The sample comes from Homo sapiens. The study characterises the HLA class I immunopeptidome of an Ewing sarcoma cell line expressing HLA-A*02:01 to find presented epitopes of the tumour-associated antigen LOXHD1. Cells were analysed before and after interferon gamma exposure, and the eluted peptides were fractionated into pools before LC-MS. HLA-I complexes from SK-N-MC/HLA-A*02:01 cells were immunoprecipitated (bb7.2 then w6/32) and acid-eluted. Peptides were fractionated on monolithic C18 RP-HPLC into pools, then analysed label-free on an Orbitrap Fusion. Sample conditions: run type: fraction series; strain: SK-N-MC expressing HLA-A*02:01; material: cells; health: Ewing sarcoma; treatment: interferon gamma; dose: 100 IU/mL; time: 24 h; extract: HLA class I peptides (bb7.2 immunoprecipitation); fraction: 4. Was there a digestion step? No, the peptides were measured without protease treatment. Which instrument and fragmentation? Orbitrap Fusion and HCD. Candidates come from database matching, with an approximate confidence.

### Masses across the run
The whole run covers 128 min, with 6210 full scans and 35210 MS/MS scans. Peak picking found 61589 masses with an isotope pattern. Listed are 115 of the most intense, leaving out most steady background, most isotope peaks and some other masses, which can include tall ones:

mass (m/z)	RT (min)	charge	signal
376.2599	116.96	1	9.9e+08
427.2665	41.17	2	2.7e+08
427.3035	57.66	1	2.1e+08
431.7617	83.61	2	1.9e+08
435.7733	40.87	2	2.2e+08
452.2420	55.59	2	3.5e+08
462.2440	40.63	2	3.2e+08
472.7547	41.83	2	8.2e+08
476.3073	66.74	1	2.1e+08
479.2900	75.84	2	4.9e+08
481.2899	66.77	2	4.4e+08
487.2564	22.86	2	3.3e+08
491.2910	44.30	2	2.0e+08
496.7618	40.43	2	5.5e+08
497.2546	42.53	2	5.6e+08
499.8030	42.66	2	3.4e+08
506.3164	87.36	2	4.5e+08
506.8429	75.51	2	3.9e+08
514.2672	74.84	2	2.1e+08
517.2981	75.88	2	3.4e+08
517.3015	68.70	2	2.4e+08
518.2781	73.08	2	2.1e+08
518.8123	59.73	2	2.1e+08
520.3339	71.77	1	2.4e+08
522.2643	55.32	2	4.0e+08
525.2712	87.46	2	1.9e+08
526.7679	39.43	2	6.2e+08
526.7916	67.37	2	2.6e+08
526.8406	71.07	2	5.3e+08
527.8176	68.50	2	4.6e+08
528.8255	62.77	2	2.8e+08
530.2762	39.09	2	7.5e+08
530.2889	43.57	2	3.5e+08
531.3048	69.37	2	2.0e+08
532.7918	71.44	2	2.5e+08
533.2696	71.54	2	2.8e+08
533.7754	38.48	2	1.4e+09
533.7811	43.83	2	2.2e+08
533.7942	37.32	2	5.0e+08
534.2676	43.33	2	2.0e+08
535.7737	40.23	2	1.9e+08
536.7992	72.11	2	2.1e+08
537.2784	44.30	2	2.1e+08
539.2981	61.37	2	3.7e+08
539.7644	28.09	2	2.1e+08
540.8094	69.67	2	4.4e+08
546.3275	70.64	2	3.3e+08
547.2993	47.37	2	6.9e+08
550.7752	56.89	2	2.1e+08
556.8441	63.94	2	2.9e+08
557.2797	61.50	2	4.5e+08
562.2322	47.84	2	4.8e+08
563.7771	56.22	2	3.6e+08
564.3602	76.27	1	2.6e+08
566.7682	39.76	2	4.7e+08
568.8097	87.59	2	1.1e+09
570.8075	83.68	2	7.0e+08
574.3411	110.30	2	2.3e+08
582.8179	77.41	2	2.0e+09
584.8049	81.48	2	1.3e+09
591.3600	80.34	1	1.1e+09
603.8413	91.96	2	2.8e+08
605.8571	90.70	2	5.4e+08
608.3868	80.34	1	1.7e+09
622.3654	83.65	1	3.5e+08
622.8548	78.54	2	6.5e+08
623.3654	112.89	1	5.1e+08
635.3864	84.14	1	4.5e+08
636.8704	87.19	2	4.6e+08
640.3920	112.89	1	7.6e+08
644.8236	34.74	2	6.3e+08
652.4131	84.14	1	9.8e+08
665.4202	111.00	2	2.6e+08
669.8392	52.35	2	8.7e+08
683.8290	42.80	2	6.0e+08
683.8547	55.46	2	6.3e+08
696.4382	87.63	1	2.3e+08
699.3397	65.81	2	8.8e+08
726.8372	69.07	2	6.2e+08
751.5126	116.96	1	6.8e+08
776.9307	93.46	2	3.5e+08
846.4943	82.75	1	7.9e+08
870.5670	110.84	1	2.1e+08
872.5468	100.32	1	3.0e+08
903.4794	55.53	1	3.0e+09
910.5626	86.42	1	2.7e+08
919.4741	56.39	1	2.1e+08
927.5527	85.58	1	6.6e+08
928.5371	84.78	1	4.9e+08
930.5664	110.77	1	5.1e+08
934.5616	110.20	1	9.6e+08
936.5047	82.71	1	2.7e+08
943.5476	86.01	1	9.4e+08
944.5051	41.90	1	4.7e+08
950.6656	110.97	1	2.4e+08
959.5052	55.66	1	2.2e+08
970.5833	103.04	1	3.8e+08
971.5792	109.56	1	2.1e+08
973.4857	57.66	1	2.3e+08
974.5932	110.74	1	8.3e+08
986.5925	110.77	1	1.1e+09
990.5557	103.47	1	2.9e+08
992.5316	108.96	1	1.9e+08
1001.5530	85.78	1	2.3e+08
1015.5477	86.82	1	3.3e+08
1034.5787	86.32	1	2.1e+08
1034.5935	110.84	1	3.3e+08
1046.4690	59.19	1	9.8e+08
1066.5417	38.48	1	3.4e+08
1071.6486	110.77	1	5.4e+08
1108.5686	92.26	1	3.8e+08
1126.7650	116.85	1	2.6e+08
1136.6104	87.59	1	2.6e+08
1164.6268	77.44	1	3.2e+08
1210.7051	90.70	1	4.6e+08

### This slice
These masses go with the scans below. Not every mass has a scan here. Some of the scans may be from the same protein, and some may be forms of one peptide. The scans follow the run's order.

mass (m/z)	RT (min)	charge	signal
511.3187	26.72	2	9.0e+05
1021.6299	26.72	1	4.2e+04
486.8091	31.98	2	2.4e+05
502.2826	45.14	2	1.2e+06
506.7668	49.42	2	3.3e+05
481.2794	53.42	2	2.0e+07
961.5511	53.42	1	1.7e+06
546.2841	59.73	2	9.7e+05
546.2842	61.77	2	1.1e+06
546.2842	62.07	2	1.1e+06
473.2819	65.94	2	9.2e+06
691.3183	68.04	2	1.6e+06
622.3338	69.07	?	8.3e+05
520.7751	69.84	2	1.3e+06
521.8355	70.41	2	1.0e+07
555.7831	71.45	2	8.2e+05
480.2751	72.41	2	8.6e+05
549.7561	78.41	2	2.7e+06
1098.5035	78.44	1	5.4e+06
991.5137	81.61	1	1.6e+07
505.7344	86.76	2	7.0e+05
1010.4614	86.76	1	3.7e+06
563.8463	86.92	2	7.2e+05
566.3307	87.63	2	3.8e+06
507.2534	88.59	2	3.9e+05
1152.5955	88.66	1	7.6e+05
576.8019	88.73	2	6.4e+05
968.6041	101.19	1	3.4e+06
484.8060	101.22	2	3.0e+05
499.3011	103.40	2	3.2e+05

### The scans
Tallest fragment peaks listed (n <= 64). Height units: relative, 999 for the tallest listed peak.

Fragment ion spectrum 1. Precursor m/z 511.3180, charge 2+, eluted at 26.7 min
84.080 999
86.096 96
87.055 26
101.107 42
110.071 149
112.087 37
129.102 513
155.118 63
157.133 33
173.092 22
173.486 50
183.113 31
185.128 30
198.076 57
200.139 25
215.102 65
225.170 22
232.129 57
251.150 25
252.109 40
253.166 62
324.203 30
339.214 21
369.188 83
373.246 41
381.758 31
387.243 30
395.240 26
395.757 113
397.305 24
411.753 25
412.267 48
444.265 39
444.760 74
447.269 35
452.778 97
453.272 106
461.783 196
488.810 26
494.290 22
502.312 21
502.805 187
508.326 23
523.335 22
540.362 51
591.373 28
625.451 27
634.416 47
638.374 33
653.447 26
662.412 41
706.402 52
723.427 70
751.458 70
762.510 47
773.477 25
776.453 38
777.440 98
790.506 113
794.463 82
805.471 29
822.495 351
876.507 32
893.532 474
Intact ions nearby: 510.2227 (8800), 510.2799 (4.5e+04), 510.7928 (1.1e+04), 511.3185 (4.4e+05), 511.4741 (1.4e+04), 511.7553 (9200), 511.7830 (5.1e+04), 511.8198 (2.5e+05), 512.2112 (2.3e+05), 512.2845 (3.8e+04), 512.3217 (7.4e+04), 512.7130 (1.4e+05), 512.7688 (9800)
Suggested sequence: KAALRIHNV
Conf.: firm, 99%
Protein: Butyrophilin subfamily 3 member A3 (BTN3A3, O00478) (or a close relative)
Marked peaks:
84.080	immonium K-NH3
893.532	y8
822.495	y7
502.805	precursor-NH3 2+
110.071	immonium H
395.757	b7 2+
790.506	b7
452.778	b8 2+
86.096	immonium L/I
369.188	y3
751.458	y6
215.102	y2-NH3
253.166	b3-H2O
232.129	y2
540.362	b5
412.267	internal AALR
762.510	a7
101.107	a1
252.109	internal HN
444.265	b8-NH3 2+
112.087	immonium R-NH3
447.269	y8 2+
638.374	y5
157.133	internal AL-CO
876.507	y8-NH3
183.113	b2-NH3
185.128	internal AL
387.243	b7-NH3 2+
805.471	y7-NH3
625.451	a6
653.447	b6
87.055	immonium N
251.150	internal IH
200.139	b2
773.477	b7-NH3
411.753	y7 2+
523.335	b5-NH3
502.312	precursor-H2O 2+

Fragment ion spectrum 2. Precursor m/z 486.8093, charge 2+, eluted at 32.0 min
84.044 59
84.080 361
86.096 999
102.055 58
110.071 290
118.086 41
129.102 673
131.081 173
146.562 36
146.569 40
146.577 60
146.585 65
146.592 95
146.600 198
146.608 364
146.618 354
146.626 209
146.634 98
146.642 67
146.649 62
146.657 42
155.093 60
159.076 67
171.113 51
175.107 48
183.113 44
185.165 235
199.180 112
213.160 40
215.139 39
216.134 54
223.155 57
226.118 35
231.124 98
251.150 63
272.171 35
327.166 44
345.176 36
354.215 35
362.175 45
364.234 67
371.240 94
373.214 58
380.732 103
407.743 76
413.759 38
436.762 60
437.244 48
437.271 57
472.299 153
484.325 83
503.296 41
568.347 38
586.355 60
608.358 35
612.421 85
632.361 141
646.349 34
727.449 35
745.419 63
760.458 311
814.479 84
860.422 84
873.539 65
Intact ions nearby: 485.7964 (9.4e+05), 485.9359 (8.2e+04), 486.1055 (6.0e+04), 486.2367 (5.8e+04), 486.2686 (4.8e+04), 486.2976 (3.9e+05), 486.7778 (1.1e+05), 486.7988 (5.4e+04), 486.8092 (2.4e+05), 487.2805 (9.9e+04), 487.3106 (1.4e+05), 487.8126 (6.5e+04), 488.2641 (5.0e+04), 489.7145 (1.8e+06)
Suggested sequence: VLKSKELGV
Conf.: good, 95%
Protein: Bifunctional methylenetetrahydrofolate dehydrogenase/cyclohydrolase, mitochondrial (MTHFD2, P13995)
Marked peaks:
86.096	immonium L/I
84.080	immonium K-NH3
760.458	y7
185.165	a2
632.361	y6
380.732	y7 2+
873.539	y8
84.044	immonium E-H2O
102.055	immonium E
437.271	y8 2+
175.107	y2
327.166	internal SKE-H2O
118.086	y1
213.160	b2
345.176	internal SKE

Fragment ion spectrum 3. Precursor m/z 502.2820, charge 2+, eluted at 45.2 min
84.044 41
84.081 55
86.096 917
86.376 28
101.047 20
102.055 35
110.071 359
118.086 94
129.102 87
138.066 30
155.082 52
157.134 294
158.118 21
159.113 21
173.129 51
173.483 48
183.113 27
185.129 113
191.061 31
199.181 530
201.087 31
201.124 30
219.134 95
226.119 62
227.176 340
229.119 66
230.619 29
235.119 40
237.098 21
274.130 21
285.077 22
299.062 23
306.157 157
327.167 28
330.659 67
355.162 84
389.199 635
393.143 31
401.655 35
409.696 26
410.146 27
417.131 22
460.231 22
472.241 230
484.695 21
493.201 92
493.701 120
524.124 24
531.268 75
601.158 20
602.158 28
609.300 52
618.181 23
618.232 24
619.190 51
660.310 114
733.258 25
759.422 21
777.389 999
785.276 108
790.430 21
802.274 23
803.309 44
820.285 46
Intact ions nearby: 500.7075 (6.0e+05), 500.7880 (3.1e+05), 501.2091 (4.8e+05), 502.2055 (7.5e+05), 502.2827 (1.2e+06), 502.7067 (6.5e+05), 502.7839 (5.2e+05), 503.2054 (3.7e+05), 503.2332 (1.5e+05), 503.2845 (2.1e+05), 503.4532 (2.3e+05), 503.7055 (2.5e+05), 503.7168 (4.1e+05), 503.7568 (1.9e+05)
Suggested sequence: LLPAHPGAEV
Conf.: good, 90%
Protein: Butyrophilin subfamily 3 member A3 (BTN3A3, O00478)
Marked peaks:
777.389	y8
86.096	immonium L/I
389.199	y8 2+
199.181	a2
110.071	immonium H
227.176	b2
472.241	y5
306.157	internal PAH
118.086	y1
355.162	internal PGAE
531.268	internal PAHPGA
229.119	y2-H2O
226.119	internal PGA
609.300	y6
155.082	internal PG
84.044	immonium E-H2O
235.119	internal HP
102.055	immonium E
201.087	internal AE
460.231	internal PAHPG

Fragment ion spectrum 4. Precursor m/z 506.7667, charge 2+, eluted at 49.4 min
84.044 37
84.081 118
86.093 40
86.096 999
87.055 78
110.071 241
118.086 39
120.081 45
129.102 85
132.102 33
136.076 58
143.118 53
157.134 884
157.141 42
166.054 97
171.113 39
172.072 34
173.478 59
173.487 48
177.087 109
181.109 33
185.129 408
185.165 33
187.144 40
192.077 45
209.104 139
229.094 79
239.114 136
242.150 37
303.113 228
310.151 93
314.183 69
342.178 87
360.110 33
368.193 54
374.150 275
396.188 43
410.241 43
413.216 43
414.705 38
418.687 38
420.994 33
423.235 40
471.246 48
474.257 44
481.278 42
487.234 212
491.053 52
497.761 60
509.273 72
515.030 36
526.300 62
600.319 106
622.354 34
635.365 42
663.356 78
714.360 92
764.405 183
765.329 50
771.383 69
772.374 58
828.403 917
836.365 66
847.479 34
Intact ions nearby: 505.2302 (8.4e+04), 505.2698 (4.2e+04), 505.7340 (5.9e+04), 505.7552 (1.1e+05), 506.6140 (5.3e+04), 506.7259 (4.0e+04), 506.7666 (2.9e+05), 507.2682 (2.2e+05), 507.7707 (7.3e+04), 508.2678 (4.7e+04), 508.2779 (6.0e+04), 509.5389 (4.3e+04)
Suggested sequence: ALGGNLIAHM(ox)
Conf.: firm, 99%
Protein: Protein sel-1 homolog 1 (SEL1L, Q9UBV2)
Marked peaks:
86.096	immonium L/I
828.403	y8
157.134	a2
185.129	b2
374.150	y3
110.071	immonium H
303.113	y2
487.234	y4
764.405	y8-CH4SO
209.104	internal AH
239.114	y2-CH4SO
600.319	y5
166.054	y1
310.151	y3-CH4SO
714.360	y6
342.178	internal LGGN
229.094	internal GGN
87.055	immonium N
509.273	b6-NH3
771.383	y7
526.300	b6
497.761	precursor-H2O 2+
143.118	internal LG-CO
471.246	y9 2+
396.188	b5-NH3
413.216	b5
423.235	y4-CH4SO
171.113	internal LG
414.705	y8 2+
242.150	b3
172.072	internal GN
622.354	b7-NH3
847.479	b9
181.109	internal AH-CO

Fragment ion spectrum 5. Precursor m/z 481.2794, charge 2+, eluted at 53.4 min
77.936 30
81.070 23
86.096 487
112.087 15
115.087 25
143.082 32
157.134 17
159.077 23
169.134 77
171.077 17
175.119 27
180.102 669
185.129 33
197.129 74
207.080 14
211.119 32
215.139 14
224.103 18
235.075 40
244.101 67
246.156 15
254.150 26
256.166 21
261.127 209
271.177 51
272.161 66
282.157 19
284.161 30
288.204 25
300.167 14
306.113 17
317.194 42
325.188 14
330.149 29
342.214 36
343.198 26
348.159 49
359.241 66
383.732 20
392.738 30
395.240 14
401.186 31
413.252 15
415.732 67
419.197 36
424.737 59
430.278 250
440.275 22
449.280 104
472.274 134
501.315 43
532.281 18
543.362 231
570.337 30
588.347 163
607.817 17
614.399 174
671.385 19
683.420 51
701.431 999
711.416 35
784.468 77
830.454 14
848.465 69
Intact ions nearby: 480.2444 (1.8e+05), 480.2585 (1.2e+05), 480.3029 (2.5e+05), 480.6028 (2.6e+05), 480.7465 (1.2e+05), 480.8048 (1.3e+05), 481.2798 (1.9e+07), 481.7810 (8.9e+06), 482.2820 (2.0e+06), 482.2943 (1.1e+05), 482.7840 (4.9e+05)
Suggested sequence: LM(ox)SALAARL
Conf.: firm, 99%
Protein: Bifunctional methylenetetrahydrofolate dehydrogenase/cyclohydrolase, mitochondrial (MTHFD2, P13995)
Marked peaks:
701.431	y7
86.096	immonium L/I
430.278	y4
543.362	y5
261.127	b2
614.399	y6
472.274	precursor-H2O 2+
449.280	precursor-CH4SO 2+
784.468	y8-CH4SO
197.129	b2-CH4SO
848.465	y8
415.732	b8 2+
272.161	internal SAL
359.241	y3
424.737	y8 2+
271.177	y2-NH3
683.420	y7-H2O
348.159	b3
235.075	internal M(ox)S
419.197	b4
342.214	y3-NH3
185.129	internal AL
143.082	internal AA
401.186	b4-H2O
392.738	y8-CH4SO 2+
284.161	b3-CH4SO
330.149	b3-H2O
254.150	internal SAL-H2O
343.198	internal SALA
115.087	internal AA-CO
288.204	y2
159.077	internal SA
256.166	internal ALA
532.281	b5
157.134	internal AL-CO
306.113	internal M(ox)SA
413.252	y4-NH3
112.087	immonium R-NH3
207.080	internal M(ox)S-CO
830.454	b8

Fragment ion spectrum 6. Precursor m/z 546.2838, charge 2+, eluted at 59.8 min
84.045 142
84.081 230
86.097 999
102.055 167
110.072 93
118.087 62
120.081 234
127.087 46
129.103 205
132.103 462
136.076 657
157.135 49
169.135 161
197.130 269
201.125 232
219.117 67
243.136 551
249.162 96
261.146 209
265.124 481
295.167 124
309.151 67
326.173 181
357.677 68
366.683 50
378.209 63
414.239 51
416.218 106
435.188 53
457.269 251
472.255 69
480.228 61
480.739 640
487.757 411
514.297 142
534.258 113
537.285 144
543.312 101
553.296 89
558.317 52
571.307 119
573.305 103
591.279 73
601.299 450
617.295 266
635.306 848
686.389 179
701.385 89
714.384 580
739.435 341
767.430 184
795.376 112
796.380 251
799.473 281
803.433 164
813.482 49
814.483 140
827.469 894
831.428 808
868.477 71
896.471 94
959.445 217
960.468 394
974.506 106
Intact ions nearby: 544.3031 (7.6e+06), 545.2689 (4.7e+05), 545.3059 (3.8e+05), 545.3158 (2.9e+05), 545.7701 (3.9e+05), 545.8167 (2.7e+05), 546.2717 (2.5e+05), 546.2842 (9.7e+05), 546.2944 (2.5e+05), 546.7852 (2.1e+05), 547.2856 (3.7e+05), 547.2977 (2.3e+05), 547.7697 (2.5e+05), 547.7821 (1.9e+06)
Suggested sequence: RMM(ox)VTPVEL
Conf.: tentative, 55%
Other candidates: RM(ox)MVTPVEL - tentative, 45%
Protein: 1,25-dihydroxyvitamin D(3) 24-hydroxylase, mitochondrial (CYP24A1, Q07973)
Marked peaks (top candidate):
86.097	immonium L/I
635.306	b5
831.428	b7
480.739	b8 2+
243.136	y2-H2O
132.103	y1
960.468	b8
197.130	internal PV
617.295	b5-H2O
457.269	y4
201.125	internal VT
261.146	y2
767.430	b7-CH4SO
326.173	internal PVE
102.055	immonium E
803.433	a7
169.135	internal PV-CO
537.285	precursor-H2O 2+
84.045	immonium E-H2O
571.307	b5-CH4SO
534.258	b4
416.218	b7 2+
896.471	b8-CH4SO
357.677	b6-H2O 2+
309.151	b5-H2O 2+
435.188	b3
558.317	y5
366.683	b6 2+

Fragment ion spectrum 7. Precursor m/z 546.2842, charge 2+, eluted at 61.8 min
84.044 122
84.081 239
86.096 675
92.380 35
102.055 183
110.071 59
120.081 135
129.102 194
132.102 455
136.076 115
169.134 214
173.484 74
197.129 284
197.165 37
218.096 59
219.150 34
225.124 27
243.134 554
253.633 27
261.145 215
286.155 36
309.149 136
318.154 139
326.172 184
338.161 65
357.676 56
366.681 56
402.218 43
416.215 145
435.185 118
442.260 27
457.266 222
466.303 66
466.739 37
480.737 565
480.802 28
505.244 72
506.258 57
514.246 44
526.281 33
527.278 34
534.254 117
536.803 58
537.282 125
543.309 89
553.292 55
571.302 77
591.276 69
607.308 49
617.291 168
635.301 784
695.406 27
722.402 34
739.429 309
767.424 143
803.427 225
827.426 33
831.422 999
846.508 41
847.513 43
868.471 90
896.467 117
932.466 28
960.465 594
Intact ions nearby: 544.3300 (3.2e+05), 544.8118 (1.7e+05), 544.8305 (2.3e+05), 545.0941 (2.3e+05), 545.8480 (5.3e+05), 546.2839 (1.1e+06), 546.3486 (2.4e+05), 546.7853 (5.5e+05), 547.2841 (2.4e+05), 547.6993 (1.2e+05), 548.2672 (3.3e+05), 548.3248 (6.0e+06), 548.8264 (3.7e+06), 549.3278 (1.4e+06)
Suggested sequence: RMM(ox)VTPVEL
Conf.: tentative, 60%
Other candidates: RM(ox)MVTPVEL - speculative, 35%
Protein: 1,25-dihydroxyvitamin D(3) 24-hydroxylase, mitochondrial (CYP24A1, Q07973)
Marked peaks (top candidate):
831.422	b7
635.301	b5
86.096	immonium L/I
960.465	b8
480.737	b8 2+
243.134	y2-H2O
132.102	y1
197.129	internal PV
803.427	a7
457.266	y4
261.145	y2
169.134	internal PV-CO
326.172	internal PVE
102.055	immonium E
617.291	b5-H2O
416.215	b7 2+
767.424	b7-CH4SO
318.154	b5 2+
309.149	b5-H2O 2+
537.282	precursor-H2O 2+
84.044	immonium E-H2O
435.185	b3
534.254	b4
896.467	b8-CH4SO
571.302	b5-CH4SO
506.258	a4
366.681	b6 2+
357.676	b6-H2O 2+
607.308	a5
932.466	a8

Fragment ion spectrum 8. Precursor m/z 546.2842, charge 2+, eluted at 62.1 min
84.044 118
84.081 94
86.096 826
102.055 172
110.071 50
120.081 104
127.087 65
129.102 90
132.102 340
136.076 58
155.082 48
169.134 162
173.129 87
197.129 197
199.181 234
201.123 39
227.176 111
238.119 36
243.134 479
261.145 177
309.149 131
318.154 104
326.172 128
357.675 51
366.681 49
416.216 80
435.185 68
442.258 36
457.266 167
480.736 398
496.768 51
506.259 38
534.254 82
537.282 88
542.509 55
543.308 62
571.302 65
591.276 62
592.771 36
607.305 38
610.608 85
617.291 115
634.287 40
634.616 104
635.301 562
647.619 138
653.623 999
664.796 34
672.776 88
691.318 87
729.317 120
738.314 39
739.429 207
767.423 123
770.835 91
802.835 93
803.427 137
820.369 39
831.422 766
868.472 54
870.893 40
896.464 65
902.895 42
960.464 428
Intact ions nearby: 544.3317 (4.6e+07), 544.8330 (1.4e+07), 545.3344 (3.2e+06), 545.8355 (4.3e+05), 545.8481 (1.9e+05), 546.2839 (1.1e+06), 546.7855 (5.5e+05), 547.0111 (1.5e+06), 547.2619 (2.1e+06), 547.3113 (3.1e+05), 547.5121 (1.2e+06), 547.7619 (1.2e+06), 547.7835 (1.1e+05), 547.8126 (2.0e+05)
Suggested sequence: RMM(ox)VTPVEL
Conf.: tentative, 55%
Other candidates: RM(ox)MVTPVEL - tentative, 45%
Protein: 1,25-dihydroxyvitamin D(3) 24-hydroxylase, mitochondrial (CYP24A1, Q07973)
Marked peaks (top candidate):
86.096	immonium L/I
831.422	b7
635.301	b5
243.134	y2-H2O
960.464	b8
480.736	b8 2+
132.102	y1
197.129	internal PV
261.145	y2
102.055	immonium E
457.266	y4
169.134	internal PV-CO
803.427	a7
309.149	b5-H2O 2+
326.172	internal PVE
767.423	b7-CH4SO
84.044	immonium E-H2O
617.291	b5-H2O
318.154	b5 2+
537.282	precursor-H2O 2+
173.129	internal VT-CO
534.254	b4
416.216	b7 2+
435.185	b3
896.464	b8-CH4SO
571.302	b5-CH4SO
357.675	b6-H2O 2+
366.681	b6 2+
201.123	internal VT
506.259	a4
607.305	a5

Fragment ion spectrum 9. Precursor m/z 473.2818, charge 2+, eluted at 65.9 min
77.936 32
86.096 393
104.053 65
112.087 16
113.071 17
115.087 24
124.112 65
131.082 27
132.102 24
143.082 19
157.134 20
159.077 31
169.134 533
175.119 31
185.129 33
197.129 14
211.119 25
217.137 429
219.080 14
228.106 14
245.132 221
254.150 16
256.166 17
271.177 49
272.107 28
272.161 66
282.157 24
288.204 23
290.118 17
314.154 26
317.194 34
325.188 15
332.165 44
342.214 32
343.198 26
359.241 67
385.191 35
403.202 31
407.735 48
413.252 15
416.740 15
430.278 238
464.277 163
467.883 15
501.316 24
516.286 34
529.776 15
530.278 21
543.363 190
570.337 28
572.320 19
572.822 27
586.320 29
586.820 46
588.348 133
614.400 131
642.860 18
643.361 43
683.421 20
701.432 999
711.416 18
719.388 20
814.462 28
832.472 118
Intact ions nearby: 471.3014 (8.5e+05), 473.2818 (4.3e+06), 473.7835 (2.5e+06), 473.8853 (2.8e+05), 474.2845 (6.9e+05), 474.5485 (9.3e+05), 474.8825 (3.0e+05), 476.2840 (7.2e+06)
Relative to scan 5, this peptide measures about 16.00 Da lighter. Shared peaks include scan 5's y2, y3, y4, y5, y6 and y7. Shifted by that mass: that scan's b2 to 245.132, b3 to 332.165, b4 to 403.202, b5 to 516.286, b8 to 814.462.
Suggested sequence: LMSALAARL
Conf.: firm, 99%
Protein: Bifunctional methylenetetrahydrofolate dehydrogenase/cyclohydrolase, mitochondrial (MTHFD2, P13995)
Marked peaks:
701.432	y7
217.137	a2
86.096	immonium L/I
430.278	y4
245.132	b2
543.363	y5
464.277	precursor-H2O 2+
614.400	y6
832.472	y8
359.241	y3
272.161	internal SAL
104.053	immonium M
271.177	y2-NH3
407.735	b8 2+
332.165	b3
385.191	b4-H2O
516.286	b5
185.129	internal AL
342.214	y3-NH3
403.202	b4
159.077	internal SA
272.107	internal MSA-H2O
814.462	b8
131.082	internal SA-CO
343.198	internal SALA
314.154	b3-H2O
115.087	internal AA-CO
132.102	y1
288.204	y2
157.134	internal AL-CO
683.421	y7-H2O
143.082	internal AA
290.118	internal MSA
256.166	internal ALA
112.087	immonium R-NH3
254.150	internal SAL-H2O
413.252	y4-NH3
416.740	y8 2+
219.080	internal MS

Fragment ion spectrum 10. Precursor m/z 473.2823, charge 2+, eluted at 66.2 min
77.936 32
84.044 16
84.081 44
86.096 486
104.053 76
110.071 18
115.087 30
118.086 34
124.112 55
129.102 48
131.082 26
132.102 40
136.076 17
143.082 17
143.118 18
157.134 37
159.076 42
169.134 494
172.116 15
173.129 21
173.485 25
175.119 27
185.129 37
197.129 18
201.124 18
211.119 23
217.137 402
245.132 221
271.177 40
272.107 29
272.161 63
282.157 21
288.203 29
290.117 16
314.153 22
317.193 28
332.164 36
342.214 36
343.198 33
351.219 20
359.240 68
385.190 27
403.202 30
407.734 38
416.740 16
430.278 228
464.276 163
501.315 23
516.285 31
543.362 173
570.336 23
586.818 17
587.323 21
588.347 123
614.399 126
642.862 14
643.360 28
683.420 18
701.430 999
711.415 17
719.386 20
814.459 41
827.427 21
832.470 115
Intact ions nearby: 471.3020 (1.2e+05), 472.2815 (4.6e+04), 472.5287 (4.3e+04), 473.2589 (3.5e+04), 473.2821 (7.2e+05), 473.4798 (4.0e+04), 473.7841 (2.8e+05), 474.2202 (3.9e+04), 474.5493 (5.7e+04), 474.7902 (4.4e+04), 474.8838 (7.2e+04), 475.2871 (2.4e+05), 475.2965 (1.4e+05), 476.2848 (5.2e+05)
The same precursor as scan 9 and at about the same time. Shared peaks include scan 9's y2, y3, y4, y5, y6, y7, y8 and y8 2+.
Suggested sequence: LMSALAARL
Conf.: firm, 99%
Protein: Bifunctional methylenetetrahydrofolate dehydrogenase/cyclohydrolase, mitochondrial (MTHFD2, P13995)
Marked peaks:
701.430	y7
86.096	immonium L/I
217.137	a2
430.278	y4
245.132	b2
543.362	y5
464.276	precursor-H2O 2+
614.399	y6
832.470	y8
104.053	immonium M
359.240	y3
272.161	internal SAL
159.076	internal SA
814.459	b8
271.177	y2-NH3
132.102	y1
407.734	b8 2+
185.129	internal AL
157.134	internal AL-CO
332.164	b3
342.214	y3-NH3
343.198	internal SALA
516.285	b5
115.087	internal AA-CO
403.202	b4
272.107	internal MSA-H2O
288.203	y2
385.190	b4-H2O
131.082	internal SA-CO
314.153	b3-H2O
587.323	b6
351.219	y7 2+
683.420	y7-H2O
143.082	internal AA
290.117	internal MSA
416.740	y8 2+

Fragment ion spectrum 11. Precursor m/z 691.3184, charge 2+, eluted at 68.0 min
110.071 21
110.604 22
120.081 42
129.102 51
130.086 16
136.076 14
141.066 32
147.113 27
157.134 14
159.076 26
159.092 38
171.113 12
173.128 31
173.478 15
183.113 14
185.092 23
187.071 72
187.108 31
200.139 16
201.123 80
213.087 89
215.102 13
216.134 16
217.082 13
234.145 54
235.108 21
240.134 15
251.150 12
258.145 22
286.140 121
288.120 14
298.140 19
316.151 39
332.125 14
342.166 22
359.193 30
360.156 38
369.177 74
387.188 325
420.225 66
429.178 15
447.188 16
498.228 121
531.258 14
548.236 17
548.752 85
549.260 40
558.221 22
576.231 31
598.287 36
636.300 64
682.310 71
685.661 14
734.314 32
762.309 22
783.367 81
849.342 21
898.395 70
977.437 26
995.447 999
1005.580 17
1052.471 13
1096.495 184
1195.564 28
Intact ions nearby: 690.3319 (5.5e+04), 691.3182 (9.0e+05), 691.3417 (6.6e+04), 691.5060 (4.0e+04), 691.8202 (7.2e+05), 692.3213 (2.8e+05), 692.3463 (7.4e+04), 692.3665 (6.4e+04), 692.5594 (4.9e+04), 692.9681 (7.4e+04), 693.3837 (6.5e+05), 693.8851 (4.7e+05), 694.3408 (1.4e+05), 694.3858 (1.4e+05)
Suggested sequence: no reliable match

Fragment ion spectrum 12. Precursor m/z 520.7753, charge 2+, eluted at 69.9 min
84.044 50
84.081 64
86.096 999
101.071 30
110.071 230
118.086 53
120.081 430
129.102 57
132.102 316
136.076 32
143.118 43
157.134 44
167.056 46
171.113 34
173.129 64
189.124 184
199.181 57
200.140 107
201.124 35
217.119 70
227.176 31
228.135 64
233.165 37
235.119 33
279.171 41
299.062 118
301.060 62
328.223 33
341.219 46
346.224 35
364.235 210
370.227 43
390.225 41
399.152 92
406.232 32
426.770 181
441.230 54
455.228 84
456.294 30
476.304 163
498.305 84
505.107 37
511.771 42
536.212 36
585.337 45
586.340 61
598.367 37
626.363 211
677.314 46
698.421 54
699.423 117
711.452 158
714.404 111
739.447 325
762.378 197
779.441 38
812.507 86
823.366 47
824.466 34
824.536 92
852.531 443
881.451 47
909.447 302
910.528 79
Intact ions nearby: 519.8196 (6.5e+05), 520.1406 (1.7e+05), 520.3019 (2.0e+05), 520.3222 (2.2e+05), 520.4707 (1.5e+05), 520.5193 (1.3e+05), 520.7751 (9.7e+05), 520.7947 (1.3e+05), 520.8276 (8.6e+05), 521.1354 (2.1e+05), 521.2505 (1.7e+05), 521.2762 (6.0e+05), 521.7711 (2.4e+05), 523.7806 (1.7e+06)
Suggested sequence: ILHPGEDFL
Conf.: tentative, 50%
Other candidates: IIHPGEDFL - tentative, 50%
Protein: Plasma membrane calcium-transporting ATPase 1 (ATP2B1, P20020) (or a close relative)
Marked peaks (top candidate):
86.096	immonium L/I
120.081	immonium F
132.102	y1
909.447	b8
110.071	immonium H
364.235	b3
762.378	b7
399.152	internal PGED
455.228	b8 2+
199.181	a2
84.044	immonium E-H2O
881.451	a8
677.314	y6
511.771	precursor-H2O 2+
279.171	y2
346.224	b3-H2O
235.119	internal HP
227.176	b2
Probably co-isolated: NLLIEPARI, charge 2, m/z 519.82; its peaks: b2 228.135, b3 341.219, y4 456.294, y5 585.337, y6 698.421

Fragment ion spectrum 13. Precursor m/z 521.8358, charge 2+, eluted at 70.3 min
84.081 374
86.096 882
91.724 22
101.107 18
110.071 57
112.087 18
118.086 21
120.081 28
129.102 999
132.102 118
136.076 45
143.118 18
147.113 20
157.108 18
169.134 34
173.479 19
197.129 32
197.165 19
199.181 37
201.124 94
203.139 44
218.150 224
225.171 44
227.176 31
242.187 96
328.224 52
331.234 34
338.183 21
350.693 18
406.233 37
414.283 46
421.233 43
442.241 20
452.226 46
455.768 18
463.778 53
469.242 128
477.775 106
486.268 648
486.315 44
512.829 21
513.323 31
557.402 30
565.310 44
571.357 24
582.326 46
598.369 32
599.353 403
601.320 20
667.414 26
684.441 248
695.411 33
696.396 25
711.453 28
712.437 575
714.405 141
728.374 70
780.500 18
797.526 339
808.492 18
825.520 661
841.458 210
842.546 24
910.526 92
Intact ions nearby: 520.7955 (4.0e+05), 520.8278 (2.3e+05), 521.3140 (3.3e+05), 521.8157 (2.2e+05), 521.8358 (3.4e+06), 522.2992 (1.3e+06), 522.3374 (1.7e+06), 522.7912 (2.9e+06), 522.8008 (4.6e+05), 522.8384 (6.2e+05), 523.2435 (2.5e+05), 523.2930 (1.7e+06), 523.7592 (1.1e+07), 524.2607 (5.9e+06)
Suggested sequence: RLTDLLLKA
Conf.: good, 90%
Protein: Serine/threonine-protein kinase ULK1 (ULK1, O75385)
Marked peaks:
86.096	immonium L/I
825.520	b7
486.268	b4
712.437	b6
599.353	b5
84.081	immonium K-NH3
797.526	a7
684.441	a6
218.150	y2
469.242	b4-NH3
201.124	y2-NH3
582.326	b5-NH3
199.181	internal LL-CO
331.234	y3
695.411	b6-NH3
513.323	precursor-NH3 2+
227.176	internal LL
557.402	y5
571.357	a5
512.829	precursor-H2O 2+
808.492	b7-NH3
101.107	immonium K
112.087	immonium R-NH3
Probably co-isolated: KLEETLPVI, charge 2, m/z 521.31; its peaks: y1 132.102, b2 242.187, y3 328.224, b5 601.320, b6 714.405, b8 910.526

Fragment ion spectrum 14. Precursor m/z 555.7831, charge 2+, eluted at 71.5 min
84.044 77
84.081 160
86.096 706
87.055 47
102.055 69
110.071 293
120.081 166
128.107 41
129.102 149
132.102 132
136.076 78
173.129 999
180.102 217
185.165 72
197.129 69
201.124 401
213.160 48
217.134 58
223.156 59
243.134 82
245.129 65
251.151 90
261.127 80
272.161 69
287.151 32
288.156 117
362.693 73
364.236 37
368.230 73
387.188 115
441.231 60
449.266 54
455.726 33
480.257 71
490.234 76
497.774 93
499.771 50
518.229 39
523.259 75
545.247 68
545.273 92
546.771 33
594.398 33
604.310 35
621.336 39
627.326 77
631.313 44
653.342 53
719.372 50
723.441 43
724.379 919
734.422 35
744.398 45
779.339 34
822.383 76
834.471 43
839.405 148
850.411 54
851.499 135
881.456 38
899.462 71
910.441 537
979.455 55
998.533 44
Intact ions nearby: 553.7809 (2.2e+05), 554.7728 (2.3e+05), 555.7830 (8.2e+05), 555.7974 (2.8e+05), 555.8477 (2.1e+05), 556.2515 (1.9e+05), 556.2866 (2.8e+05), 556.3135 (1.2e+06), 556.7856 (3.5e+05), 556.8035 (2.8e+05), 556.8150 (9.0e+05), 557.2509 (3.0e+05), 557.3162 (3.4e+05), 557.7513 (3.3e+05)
Suggested sequence: SIADPFFRSA
Conf.: firm, 99%
Protein: Butyrophilin subfamily 3 member A3 (BTN3A3, O00478) (or a close relative)
Marked peaks:
173.129	a2
724.379	y6
86.096	immonium L/I
910.441	y8
201.124	b2
120.081	immonium F
839.405	y7
387.188	b4
627.326	y5
822.383	y7-NH3
362.693	y6 2+
480.257	y4
272.161	b3
245.129	internal PF
217.134	internal PF-CO
631.313	b6
455.726	y8 2+
Probably co-isolated: IM(ox)QELLHIV, charge 2, m/z 556.31; its peaks: b2 261.127, y3 368.230, b4 518.229, y5 594.398, y6 723.441, b6 744.398, y7 851.499, b7 881.456, y8 998.533

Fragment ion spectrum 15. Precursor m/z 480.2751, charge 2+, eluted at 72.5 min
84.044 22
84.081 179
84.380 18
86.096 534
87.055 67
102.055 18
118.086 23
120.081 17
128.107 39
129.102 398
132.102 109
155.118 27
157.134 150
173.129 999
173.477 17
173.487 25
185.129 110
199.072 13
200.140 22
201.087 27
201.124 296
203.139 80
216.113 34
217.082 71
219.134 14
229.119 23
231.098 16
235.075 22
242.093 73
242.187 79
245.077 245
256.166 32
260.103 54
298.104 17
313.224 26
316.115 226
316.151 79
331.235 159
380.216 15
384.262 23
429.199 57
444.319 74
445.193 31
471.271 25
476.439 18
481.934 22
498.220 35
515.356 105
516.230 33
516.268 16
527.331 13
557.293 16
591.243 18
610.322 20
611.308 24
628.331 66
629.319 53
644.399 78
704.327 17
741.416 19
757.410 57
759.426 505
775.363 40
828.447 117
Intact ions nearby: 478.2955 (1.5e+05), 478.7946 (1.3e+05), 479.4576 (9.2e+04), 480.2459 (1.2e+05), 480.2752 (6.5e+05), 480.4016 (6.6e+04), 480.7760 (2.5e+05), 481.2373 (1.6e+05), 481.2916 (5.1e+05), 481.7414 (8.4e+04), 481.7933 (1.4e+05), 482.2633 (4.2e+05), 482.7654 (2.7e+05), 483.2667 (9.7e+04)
Suggested sequence: SLDEALKAL
Conf.: firm, 99%
Protein: Ubiquitin carboxyl-terminal hydrolase 9X (USP9X, Q93008) (or a close relative)
Marked peaks:
173.129	a2
86.096	immonium L/I
759.426	y7
201.124	b2
245.077	internal DE
316.115	internal DEA
84.081	immonium K-NH3
331.235	y3
828.447	b8
185.129	y2-H2O
132.102	y1
515.356	y5
203.139	y2
316.151	b3
242.187	internal LK
644.399	y6
444.319	y4
217.082	internal DE-CO
429.199	internal LDEA
757.410	b7
629.319	b6
498.220	b5-H2O
516.230	b5
445.193	b4
201.087	internal EA
313.224	y3-H2O
471.271	precursor-H2O 2+
611.308	b6-H2O
384.262	internal ALKA
229.119	internal LD
84.044	immonium E-H2O
200.140	internal KA
741.416	y7-H2O
102.055	immonium E
298.104	internal DEA-H2O
380.216	y7 2+

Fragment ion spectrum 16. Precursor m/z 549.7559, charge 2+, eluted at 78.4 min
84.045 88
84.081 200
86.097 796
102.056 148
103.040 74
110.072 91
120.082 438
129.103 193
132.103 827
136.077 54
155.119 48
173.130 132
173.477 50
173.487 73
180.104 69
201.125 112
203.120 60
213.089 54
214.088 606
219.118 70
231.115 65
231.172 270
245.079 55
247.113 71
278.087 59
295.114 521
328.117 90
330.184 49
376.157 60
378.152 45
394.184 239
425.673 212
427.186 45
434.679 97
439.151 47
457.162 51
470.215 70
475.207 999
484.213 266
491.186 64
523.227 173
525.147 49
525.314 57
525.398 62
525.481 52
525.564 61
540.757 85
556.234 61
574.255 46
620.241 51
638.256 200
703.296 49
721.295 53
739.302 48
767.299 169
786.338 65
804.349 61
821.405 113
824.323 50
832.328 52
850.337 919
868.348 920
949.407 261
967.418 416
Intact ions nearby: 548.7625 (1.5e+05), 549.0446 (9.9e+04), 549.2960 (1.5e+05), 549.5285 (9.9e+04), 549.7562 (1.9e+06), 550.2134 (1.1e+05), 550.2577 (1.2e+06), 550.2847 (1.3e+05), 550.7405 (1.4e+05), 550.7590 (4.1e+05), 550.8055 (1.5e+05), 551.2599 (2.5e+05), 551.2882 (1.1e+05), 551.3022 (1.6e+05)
Suggested sequence: FM(ox)VEDETVL
Conf.: firm, 99%
Protein: Histone-lysine N-methyltransferase EZH2 (EZH2, Q15910) (or a close relative)
Marked peaks:
868.348	b7
850.337	b7-H2O
132.103	y1
86.097	immonium L/I
295.114	b2
120.082	immonium F
967.418	b8
231.172	y2
949.407	b8-H2O
394.184	b3
638.256	b5
523.227	b4
767.299	b6
102.056	immonium E
173.130	internal TV-CO
201.125	internal TV
84.045	immonium E-H2O
540.757	precursor-H2O 2+
247.113	internal M(ox)V
219.118	internal M(ox)V-CO
231.115	b2-CH4SO
491.186	internal M(ox)VED
804.349	b7-CH4SO
376.157	internal M(ox)VE
245.079	internal ED
620.241	b5-H2O
703.296	b6-CH4SO
330.184	b3-CH4SO
739.302	a6
574.255	b5-CH4SO

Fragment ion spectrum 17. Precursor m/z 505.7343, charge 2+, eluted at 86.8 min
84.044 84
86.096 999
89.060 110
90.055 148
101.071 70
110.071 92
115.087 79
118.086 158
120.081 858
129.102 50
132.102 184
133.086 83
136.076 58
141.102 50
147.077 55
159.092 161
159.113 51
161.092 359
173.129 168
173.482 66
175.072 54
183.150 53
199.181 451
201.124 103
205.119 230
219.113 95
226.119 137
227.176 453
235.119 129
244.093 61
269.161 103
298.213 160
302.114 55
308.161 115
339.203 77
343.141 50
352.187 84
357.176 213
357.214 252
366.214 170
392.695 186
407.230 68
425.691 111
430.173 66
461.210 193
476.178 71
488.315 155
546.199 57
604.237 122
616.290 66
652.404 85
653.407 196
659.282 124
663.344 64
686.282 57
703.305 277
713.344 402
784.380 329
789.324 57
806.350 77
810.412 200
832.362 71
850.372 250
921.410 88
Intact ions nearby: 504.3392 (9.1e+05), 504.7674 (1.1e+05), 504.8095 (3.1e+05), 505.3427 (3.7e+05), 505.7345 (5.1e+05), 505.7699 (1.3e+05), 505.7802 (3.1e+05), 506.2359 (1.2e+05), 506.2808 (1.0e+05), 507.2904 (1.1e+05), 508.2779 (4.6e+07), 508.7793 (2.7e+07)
Suggested sequence: SSWDQVFAA
Conf.: firm, 99%
Protein: PRELI domain-containing protein 1, mitochondrial (PRELID1, Q9Y255)
Marked peaks:
120.081	immonium F
161.092	y2
703.305	b6
850.372	b7
159.092	immonium W
90.055	y1
604.237	b5
308.161	y3
921.410	b8
84.044	immonium Q-NH3
476.178	b4
832.362	b7-H2O
101.071	immonium Q
407.230	y4
430.173	internal WDQ
686.282	b6-NH3
147.077	a2
175.072	b2
343.141	b3-H2O
Probably co-isolated: LLAPFCPHL, charge 2, m/z 505.78; its peaks: y1 132.102, b2 227.176, y2 269.161, b3 298.213, y3 366.214, y5 616.290, y6 713.344, y7 784.380

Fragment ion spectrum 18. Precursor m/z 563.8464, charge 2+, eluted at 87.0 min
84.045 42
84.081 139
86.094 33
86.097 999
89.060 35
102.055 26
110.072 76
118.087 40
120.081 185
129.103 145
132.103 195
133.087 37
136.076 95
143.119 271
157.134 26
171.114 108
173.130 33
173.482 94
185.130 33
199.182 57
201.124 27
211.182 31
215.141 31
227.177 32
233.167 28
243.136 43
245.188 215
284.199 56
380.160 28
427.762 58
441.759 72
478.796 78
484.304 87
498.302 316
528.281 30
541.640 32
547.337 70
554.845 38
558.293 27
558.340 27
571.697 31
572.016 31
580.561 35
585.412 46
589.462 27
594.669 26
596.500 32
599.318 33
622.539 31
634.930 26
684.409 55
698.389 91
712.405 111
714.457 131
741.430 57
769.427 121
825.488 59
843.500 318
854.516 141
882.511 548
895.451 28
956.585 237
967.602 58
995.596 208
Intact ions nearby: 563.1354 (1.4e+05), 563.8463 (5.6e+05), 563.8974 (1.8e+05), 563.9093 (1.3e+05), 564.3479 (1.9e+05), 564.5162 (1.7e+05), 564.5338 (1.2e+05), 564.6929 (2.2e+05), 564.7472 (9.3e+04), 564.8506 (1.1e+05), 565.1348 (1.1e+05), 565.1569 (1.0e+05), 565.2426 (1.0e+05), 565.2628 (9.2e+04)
Suggested sequence: GLLEERALLL
Conf.: firm, 99%
Protein: Vam6/Vps39-like protein (VPS39, Q96JC1)
Marked peaks:
86.097	immonium L/I
882.511	b8
843.500	y7
498.302	b9 2+
143.119	a2
956.585	y8
245.188	y2
995.596	b9
132.103	y1
854.516	a8
714.457	y6
769.427	b7
171.114	b2
698.389	b6
478.796	y8 2+
441.759	b8 2+
825.488	y7-H2O
967.602	a9
741.430	a7
284.199	b3
585.412	y5
243.136	internal LE
84.045	immonium E-H2O
554.845	precursor-H2O 2+
185.130	internal AL
227.177	y2-H2O
215.141	internal LE-CO
528.281	internal LEER
102.055	immonium E
157.134	internal AL-CO

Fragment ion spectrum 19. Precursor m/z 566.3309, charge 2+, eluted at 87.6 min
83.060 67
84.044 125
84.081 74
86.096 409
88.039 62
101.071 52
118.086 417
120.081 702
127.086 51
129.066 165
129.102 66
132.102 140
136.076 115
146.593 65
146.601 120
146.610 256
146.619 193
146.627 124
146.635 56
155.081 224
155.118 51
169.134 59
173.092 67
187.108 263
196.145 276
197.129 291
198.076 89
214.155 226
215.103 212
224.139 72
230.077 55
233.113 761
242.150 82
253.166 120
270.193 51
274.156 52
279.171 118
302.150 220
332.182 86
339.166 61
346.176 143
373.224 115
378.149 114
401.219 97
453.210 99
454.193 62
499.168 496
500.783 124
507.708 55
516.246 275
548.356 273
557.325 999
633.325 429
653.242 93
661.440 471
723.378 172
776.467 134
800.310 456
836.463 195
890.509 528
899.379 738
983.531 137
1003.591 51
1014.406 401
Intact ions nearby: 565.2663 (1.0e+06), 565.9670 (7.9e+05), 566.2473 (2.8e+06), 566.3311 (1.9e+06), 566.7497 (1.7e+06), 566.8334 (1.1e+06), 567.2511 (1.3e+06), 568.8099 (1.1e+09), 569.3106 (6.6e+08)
Suggested sequence: QINDIRIFL
Conf.: firm, 99%
Protein: Vam6/Vps39-like protein (VPS39, Q96JC1)
Marked peaks:
557.325	precursor-H2O 2+
120.081	immonium F
890.509	y7
661.440	y5
86.096	immonium L/I
548.356	y4
214.155	a2
836.463	b7-NH3
723.378	b6-NH3
132.102	y1
983.531	b8-NH3
776.467	y6
84.044	immonium Q-NH3
500.783	b8 2+
279.171	y2
453.210	b4-H2O
242.150	b2
224.139	b2-H2O
454.193	b4-NH3
88.039	immonium D
339.166	b3-NH3
101.071	a1
1003.591	y8

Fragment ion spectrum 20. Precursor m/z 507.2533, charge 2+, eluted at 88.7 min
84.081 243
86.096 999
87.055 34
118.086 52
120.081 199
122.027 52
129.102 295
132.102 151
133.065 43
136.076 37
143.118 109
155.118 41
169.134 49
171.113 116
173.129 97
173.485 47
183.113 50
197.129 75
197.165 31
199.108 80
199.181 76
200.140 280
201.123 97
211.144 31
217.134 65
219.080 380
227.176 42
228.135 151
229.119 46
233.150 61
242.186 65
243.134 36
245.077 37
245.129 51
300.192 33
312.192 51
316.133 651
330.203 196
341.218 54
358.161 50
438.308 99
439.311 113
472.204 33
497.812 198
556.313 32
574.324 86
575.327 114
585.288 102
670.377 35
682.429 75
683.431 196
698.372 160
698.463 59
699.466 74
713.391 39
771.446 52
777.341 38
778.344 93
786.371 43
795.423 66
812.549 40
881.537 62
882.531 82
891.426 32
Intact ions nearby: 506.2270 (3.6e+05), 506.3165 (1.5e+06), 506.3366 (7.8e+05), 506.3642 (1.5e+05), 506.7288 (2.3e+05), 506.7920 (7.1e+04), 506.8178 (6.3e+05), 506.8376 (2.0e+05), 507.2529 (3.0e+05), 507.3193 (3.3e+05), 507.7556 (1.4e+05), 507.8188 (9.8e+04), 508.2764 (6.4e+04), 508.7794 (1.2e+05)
Suggested sequence: NIIDELPPC
Conf.: firm, 99%
Protein: Synaptophysin-like protein 1 (SYPL1, Q16563)
Marked peaks:
86.096	immonium L/I
316.133	y3
219.080	y2
200.140	a2
698.372	b6
228.135	b2
585.288	b5
201.123	internal ID-CO
199.181	internal II-CO
795.423	b7
341.218	b3
122.027	y1
358.161	internal IDE
229.119	internal ID
786.371	y7
227.176	internal II
245.077	internal DE
243.134	internal EL
670.377	a6
87.055	a1
211.144	internal LP

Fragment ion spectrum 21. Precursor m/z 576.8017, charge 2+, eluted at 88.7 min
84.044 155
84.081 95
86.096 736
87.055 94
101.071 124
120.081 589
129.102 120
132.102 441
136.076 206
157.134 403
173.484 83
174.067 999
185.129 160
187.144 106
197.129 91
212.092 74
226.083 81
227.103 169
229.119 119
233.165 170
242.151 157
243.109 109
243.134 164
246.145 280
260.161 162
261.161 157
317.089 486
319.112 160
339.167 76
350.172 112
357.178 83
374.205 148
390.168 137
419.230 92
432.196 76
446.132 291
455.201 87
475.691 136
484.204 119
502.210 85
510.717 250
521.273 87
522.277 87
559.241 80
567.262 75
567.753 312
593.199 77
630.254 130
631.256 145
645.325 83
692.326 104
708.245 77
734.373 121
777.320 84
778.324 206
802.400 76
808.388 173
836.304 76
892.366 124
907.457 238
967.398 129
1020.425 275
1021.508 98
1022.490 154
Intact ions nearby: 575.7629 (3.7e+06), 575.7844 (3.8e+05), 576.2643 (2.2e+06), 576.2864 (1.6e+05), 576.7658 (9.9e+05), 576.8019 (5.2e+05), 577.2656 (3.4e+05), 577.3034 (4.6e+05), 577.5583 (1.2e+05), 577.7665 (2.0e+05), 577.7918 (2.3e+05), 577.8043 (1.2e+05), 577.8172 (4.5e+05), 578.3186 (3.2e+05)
Suggested sequence: FLASPEYVNL
Conf.: firm, 99%
Protein: Glutathione S-transferase P (GSTP1, P09211)
Marked peaks:
86.096	immonium L/I
120.081	immonium F
132.102	y1
246.145	y2
907.457	b8
136.076	immonium Y
808.388	b7
233.165	a2
261.161	b2
84.044	immonium E-H2O
390.168	internal PEY
734.373	y6
229.119	y2-NH3
1021.508	b9
87.055	immonium N
419.230	b4
645.325	b6

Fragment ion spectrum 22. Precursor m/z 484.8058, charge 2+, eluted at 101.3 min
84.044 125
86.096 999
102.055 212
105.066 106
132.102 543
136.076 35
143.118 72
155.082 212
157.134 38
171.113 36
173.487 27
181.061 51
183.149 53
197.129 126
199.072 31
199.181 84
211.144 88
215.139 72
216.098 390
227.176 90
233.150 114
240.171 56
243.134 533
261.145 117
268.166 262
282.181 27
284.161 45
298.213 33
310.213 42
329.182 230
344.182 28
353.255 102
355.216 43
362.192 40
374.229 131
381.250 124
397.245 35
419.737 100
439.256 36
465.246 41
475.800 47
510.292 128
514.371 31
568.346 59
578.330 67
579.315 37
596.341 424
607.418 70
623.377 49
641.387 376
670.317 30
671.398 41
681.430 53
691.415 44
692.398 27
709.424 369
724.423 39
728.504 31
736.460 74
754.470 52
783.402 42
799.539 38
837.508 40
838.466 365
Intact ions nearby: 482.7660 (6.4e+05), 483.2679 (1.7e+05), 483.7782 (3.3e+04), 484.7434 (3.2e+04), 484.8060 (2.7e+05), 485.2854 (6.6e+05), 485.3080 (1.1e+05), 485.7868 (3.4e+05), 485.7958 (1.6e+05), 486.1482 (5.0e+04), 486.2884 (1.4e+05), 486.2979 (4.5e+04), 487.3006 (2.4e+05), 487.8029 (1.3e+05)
Suggested sequence: LLAPLVETL
Conf.: firm, 98%
Protein: Methyltransferase-like protein 25B (METTL25B, Q96FB5)
Marked peaks:
86.096	immonium L/I
132.102	y1
102.055	immonium E
84.044	immonium E-H2O
381.250	internal APLV
233.150	y2
227.176	b2
199.181	a2
736.460	b7
215.139	y2-H2O
607.418	b6
475.800	precursor-H2O 2+
310.213	internal PLV
671.398	y6
362.192	y3
837.508	b8
724.423	y7-H2O
439.256	internal PLVE
298.213	b3
344.182	y3-H2O
282.181	internal LAP

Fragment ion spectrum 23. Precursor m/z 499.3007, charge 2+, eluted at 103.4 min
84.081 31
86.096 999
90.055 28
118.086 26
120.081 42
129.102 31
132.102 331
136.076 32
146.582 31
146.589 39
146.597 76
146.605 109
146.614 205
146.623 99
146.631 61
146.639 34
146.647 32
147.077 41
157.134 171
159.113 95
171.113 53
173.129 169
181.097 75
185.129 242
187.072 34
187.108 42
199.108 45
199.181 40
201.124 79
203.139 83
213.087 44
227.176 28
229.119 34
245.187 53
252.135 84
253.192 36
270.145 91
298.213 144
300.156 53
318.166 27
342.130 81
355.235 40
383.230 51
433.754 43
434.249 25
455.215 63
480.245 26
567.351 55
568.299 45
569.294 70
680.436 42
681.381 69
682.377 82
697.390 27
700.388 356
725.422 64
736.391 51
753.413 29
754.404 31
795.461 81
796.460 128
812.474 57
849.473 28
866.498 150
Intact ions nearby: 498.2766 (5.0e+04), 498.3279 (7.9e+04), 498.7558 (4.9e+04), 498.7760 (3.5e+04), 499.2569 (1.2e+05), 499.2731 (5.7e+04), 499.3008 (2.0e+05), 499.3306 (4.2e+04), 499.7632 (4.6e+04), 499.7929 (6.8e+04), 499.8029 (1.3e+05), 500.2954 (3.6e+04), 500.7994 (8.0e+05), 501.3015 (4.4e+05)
Suggested sequence: ALIPTALDAL
Conf.: tentative, 50%
Other candidates: ALLPTALDAL - tentative, 50%
Protein: Ubiquitin carboxyl-terminal hydrolase 9X (USP9X, Q93008) (or a close relative)
Marked peaks (top candidate):
86.096	immonium L/I
700.388	y7
132.102	y1
185.129	b2
157.134	a2
866.498	b9
298.213	b3
270.145	internal PTA
252.135	internal PTA-H2O
203.139	y2
682.377	y7-H2O
795.461	b8
201.124	internal LD-CO
181.097	internal PT-H2O
569.294	internal PTALDA
567.351	b6
171.113	internal PT-CO
300.156	y3-H2O
383.230	internal IPTA
199.108	internal PT
680.436	b7
199.181	internal LI-CO
229.119	internal LD
187.072	internal DA
227.176	internal LI
318.166	y3

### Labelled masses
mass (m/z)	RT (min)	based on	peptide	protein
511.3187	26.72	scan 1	KAALRIHNV	BTN3A3 (or a close relative)
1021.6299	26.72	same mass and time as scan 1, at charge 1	KAALRIHNV	BTN3A3 (or a close relative)
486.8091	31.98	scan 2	VLKSKELGV	MTHFD2
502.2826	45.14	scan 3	LLPAHPGAEV	BTN3A3
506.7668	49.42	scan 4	ALGGNLIAHM(ox)	SEL1L
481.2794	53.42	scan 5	LM(ox)SALAARL	MTHFD2
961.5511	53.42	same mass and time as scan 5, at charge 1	LM(ox)SALAARL	MTHFD2
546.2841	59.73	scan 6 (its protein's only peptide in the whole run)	RMM(ox)VTPVEL (site uncertain)	CYP24A1 (rests on one peptide)
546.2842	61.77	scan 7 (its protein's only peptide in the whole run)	RMM(ox)VTPVEL (site uncertain)	CYP24A1 (rests on one peptide)
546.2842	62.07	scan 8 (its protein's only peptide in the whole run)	RMM(ox)VTPVEL (site uncertain)	CYP24A1 (rests on one peptide)
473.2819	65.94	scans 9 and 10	LMSALAARL	MTHFD2
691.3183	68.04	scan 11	not assigned	-
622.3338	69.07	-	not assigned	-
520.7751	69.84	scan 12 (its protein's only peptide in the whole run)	ILHPGEDFL (I or L uncertain)	ATP2B1 (or a close relative) (rests on one peptide)
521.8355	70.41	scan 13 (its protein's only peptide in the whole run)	RLTDLLLKA	ULK1 (rests on one peptide)
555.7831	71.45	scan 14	SIADPFFRSA	BTN3A3 (or a close relative)
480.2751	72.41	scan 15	SLDEALKAL	USP9X (or a close relative)
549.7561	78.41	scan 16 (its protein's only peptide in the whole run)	FM(ox)VEDETVL	EZH2 (or a close relative) (rests on one peptide)
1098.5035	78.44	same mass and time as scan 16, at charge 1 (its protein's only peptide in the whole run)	FM(ox)VEDETVL	EZH2 (or a close relative) (rests on one peptide)
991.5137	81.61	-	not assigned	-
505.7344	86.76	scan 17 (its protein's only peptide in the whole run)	SSWDQVFAA	PRELID1 (rests on one peptide)
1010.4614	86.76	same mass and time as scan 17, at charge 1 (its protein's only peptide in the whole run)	SSWDQVFAA	PRELID1 (rests on one peptide)
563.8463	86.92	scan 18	GLLEERALLL	VPS39
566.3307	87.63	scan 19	QINDIRIFL	VPS39
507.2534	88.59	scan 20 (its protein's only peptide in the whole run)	NIIDELPPC	SYPL1 (rests on one peptide)
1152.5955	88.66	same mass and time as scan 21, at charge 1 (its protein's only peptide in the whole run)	FLASPEYVNL	GSTP1 (rests on one peptide)
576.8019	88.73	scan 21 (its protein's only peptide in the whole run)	FLASPEYVNL	GSTP1 (rests on one peptide)
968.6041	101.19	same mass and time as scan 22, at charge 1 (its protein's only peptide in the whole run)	LLAPLVETL	METTL25B (rests on one peptide)
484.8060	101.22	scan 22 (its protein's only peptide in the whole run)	LLAPLVETL	METTL25B (rests on one peptide)
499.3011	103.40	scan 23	ALIPTALDAL (I or L uncertain)	USP9X (or a close relative)

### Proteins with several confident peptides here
- Scans 1, 3 and 14: 3 peptides of Butyrophilin subfamily 3 member A3 (BTN3A3, O00478). These scans cover residues 108-116, 236-245 and 555-564 of its 584 residues. 2 of the peptides could also come from a close relative.
- Scans 2, 5, 9 and 10: 2 peptides of Bifunctional methylenetetrahydrofolate dehydrogenase/cyclohydrolase, mitochondrial (MTHFD2, P13995). These scans cover residues 6-14 and 339-347 of its 350 residues.
- Scans 15 and 23: 2 peptides of Ubiquitin carboxyl-terminal hydrolase 9X (USP9X, Q93008). These scans cover residues 1297-1306 and 1696-1704 of its 2554 residues. Each could also come from a close relative.
- Scans 18 and 19: 2 peptides of Vam6/Vps39-like protein (VPS39, Q96JC1). These scans cover residues 687-696 and 796-804 of its 886 residues.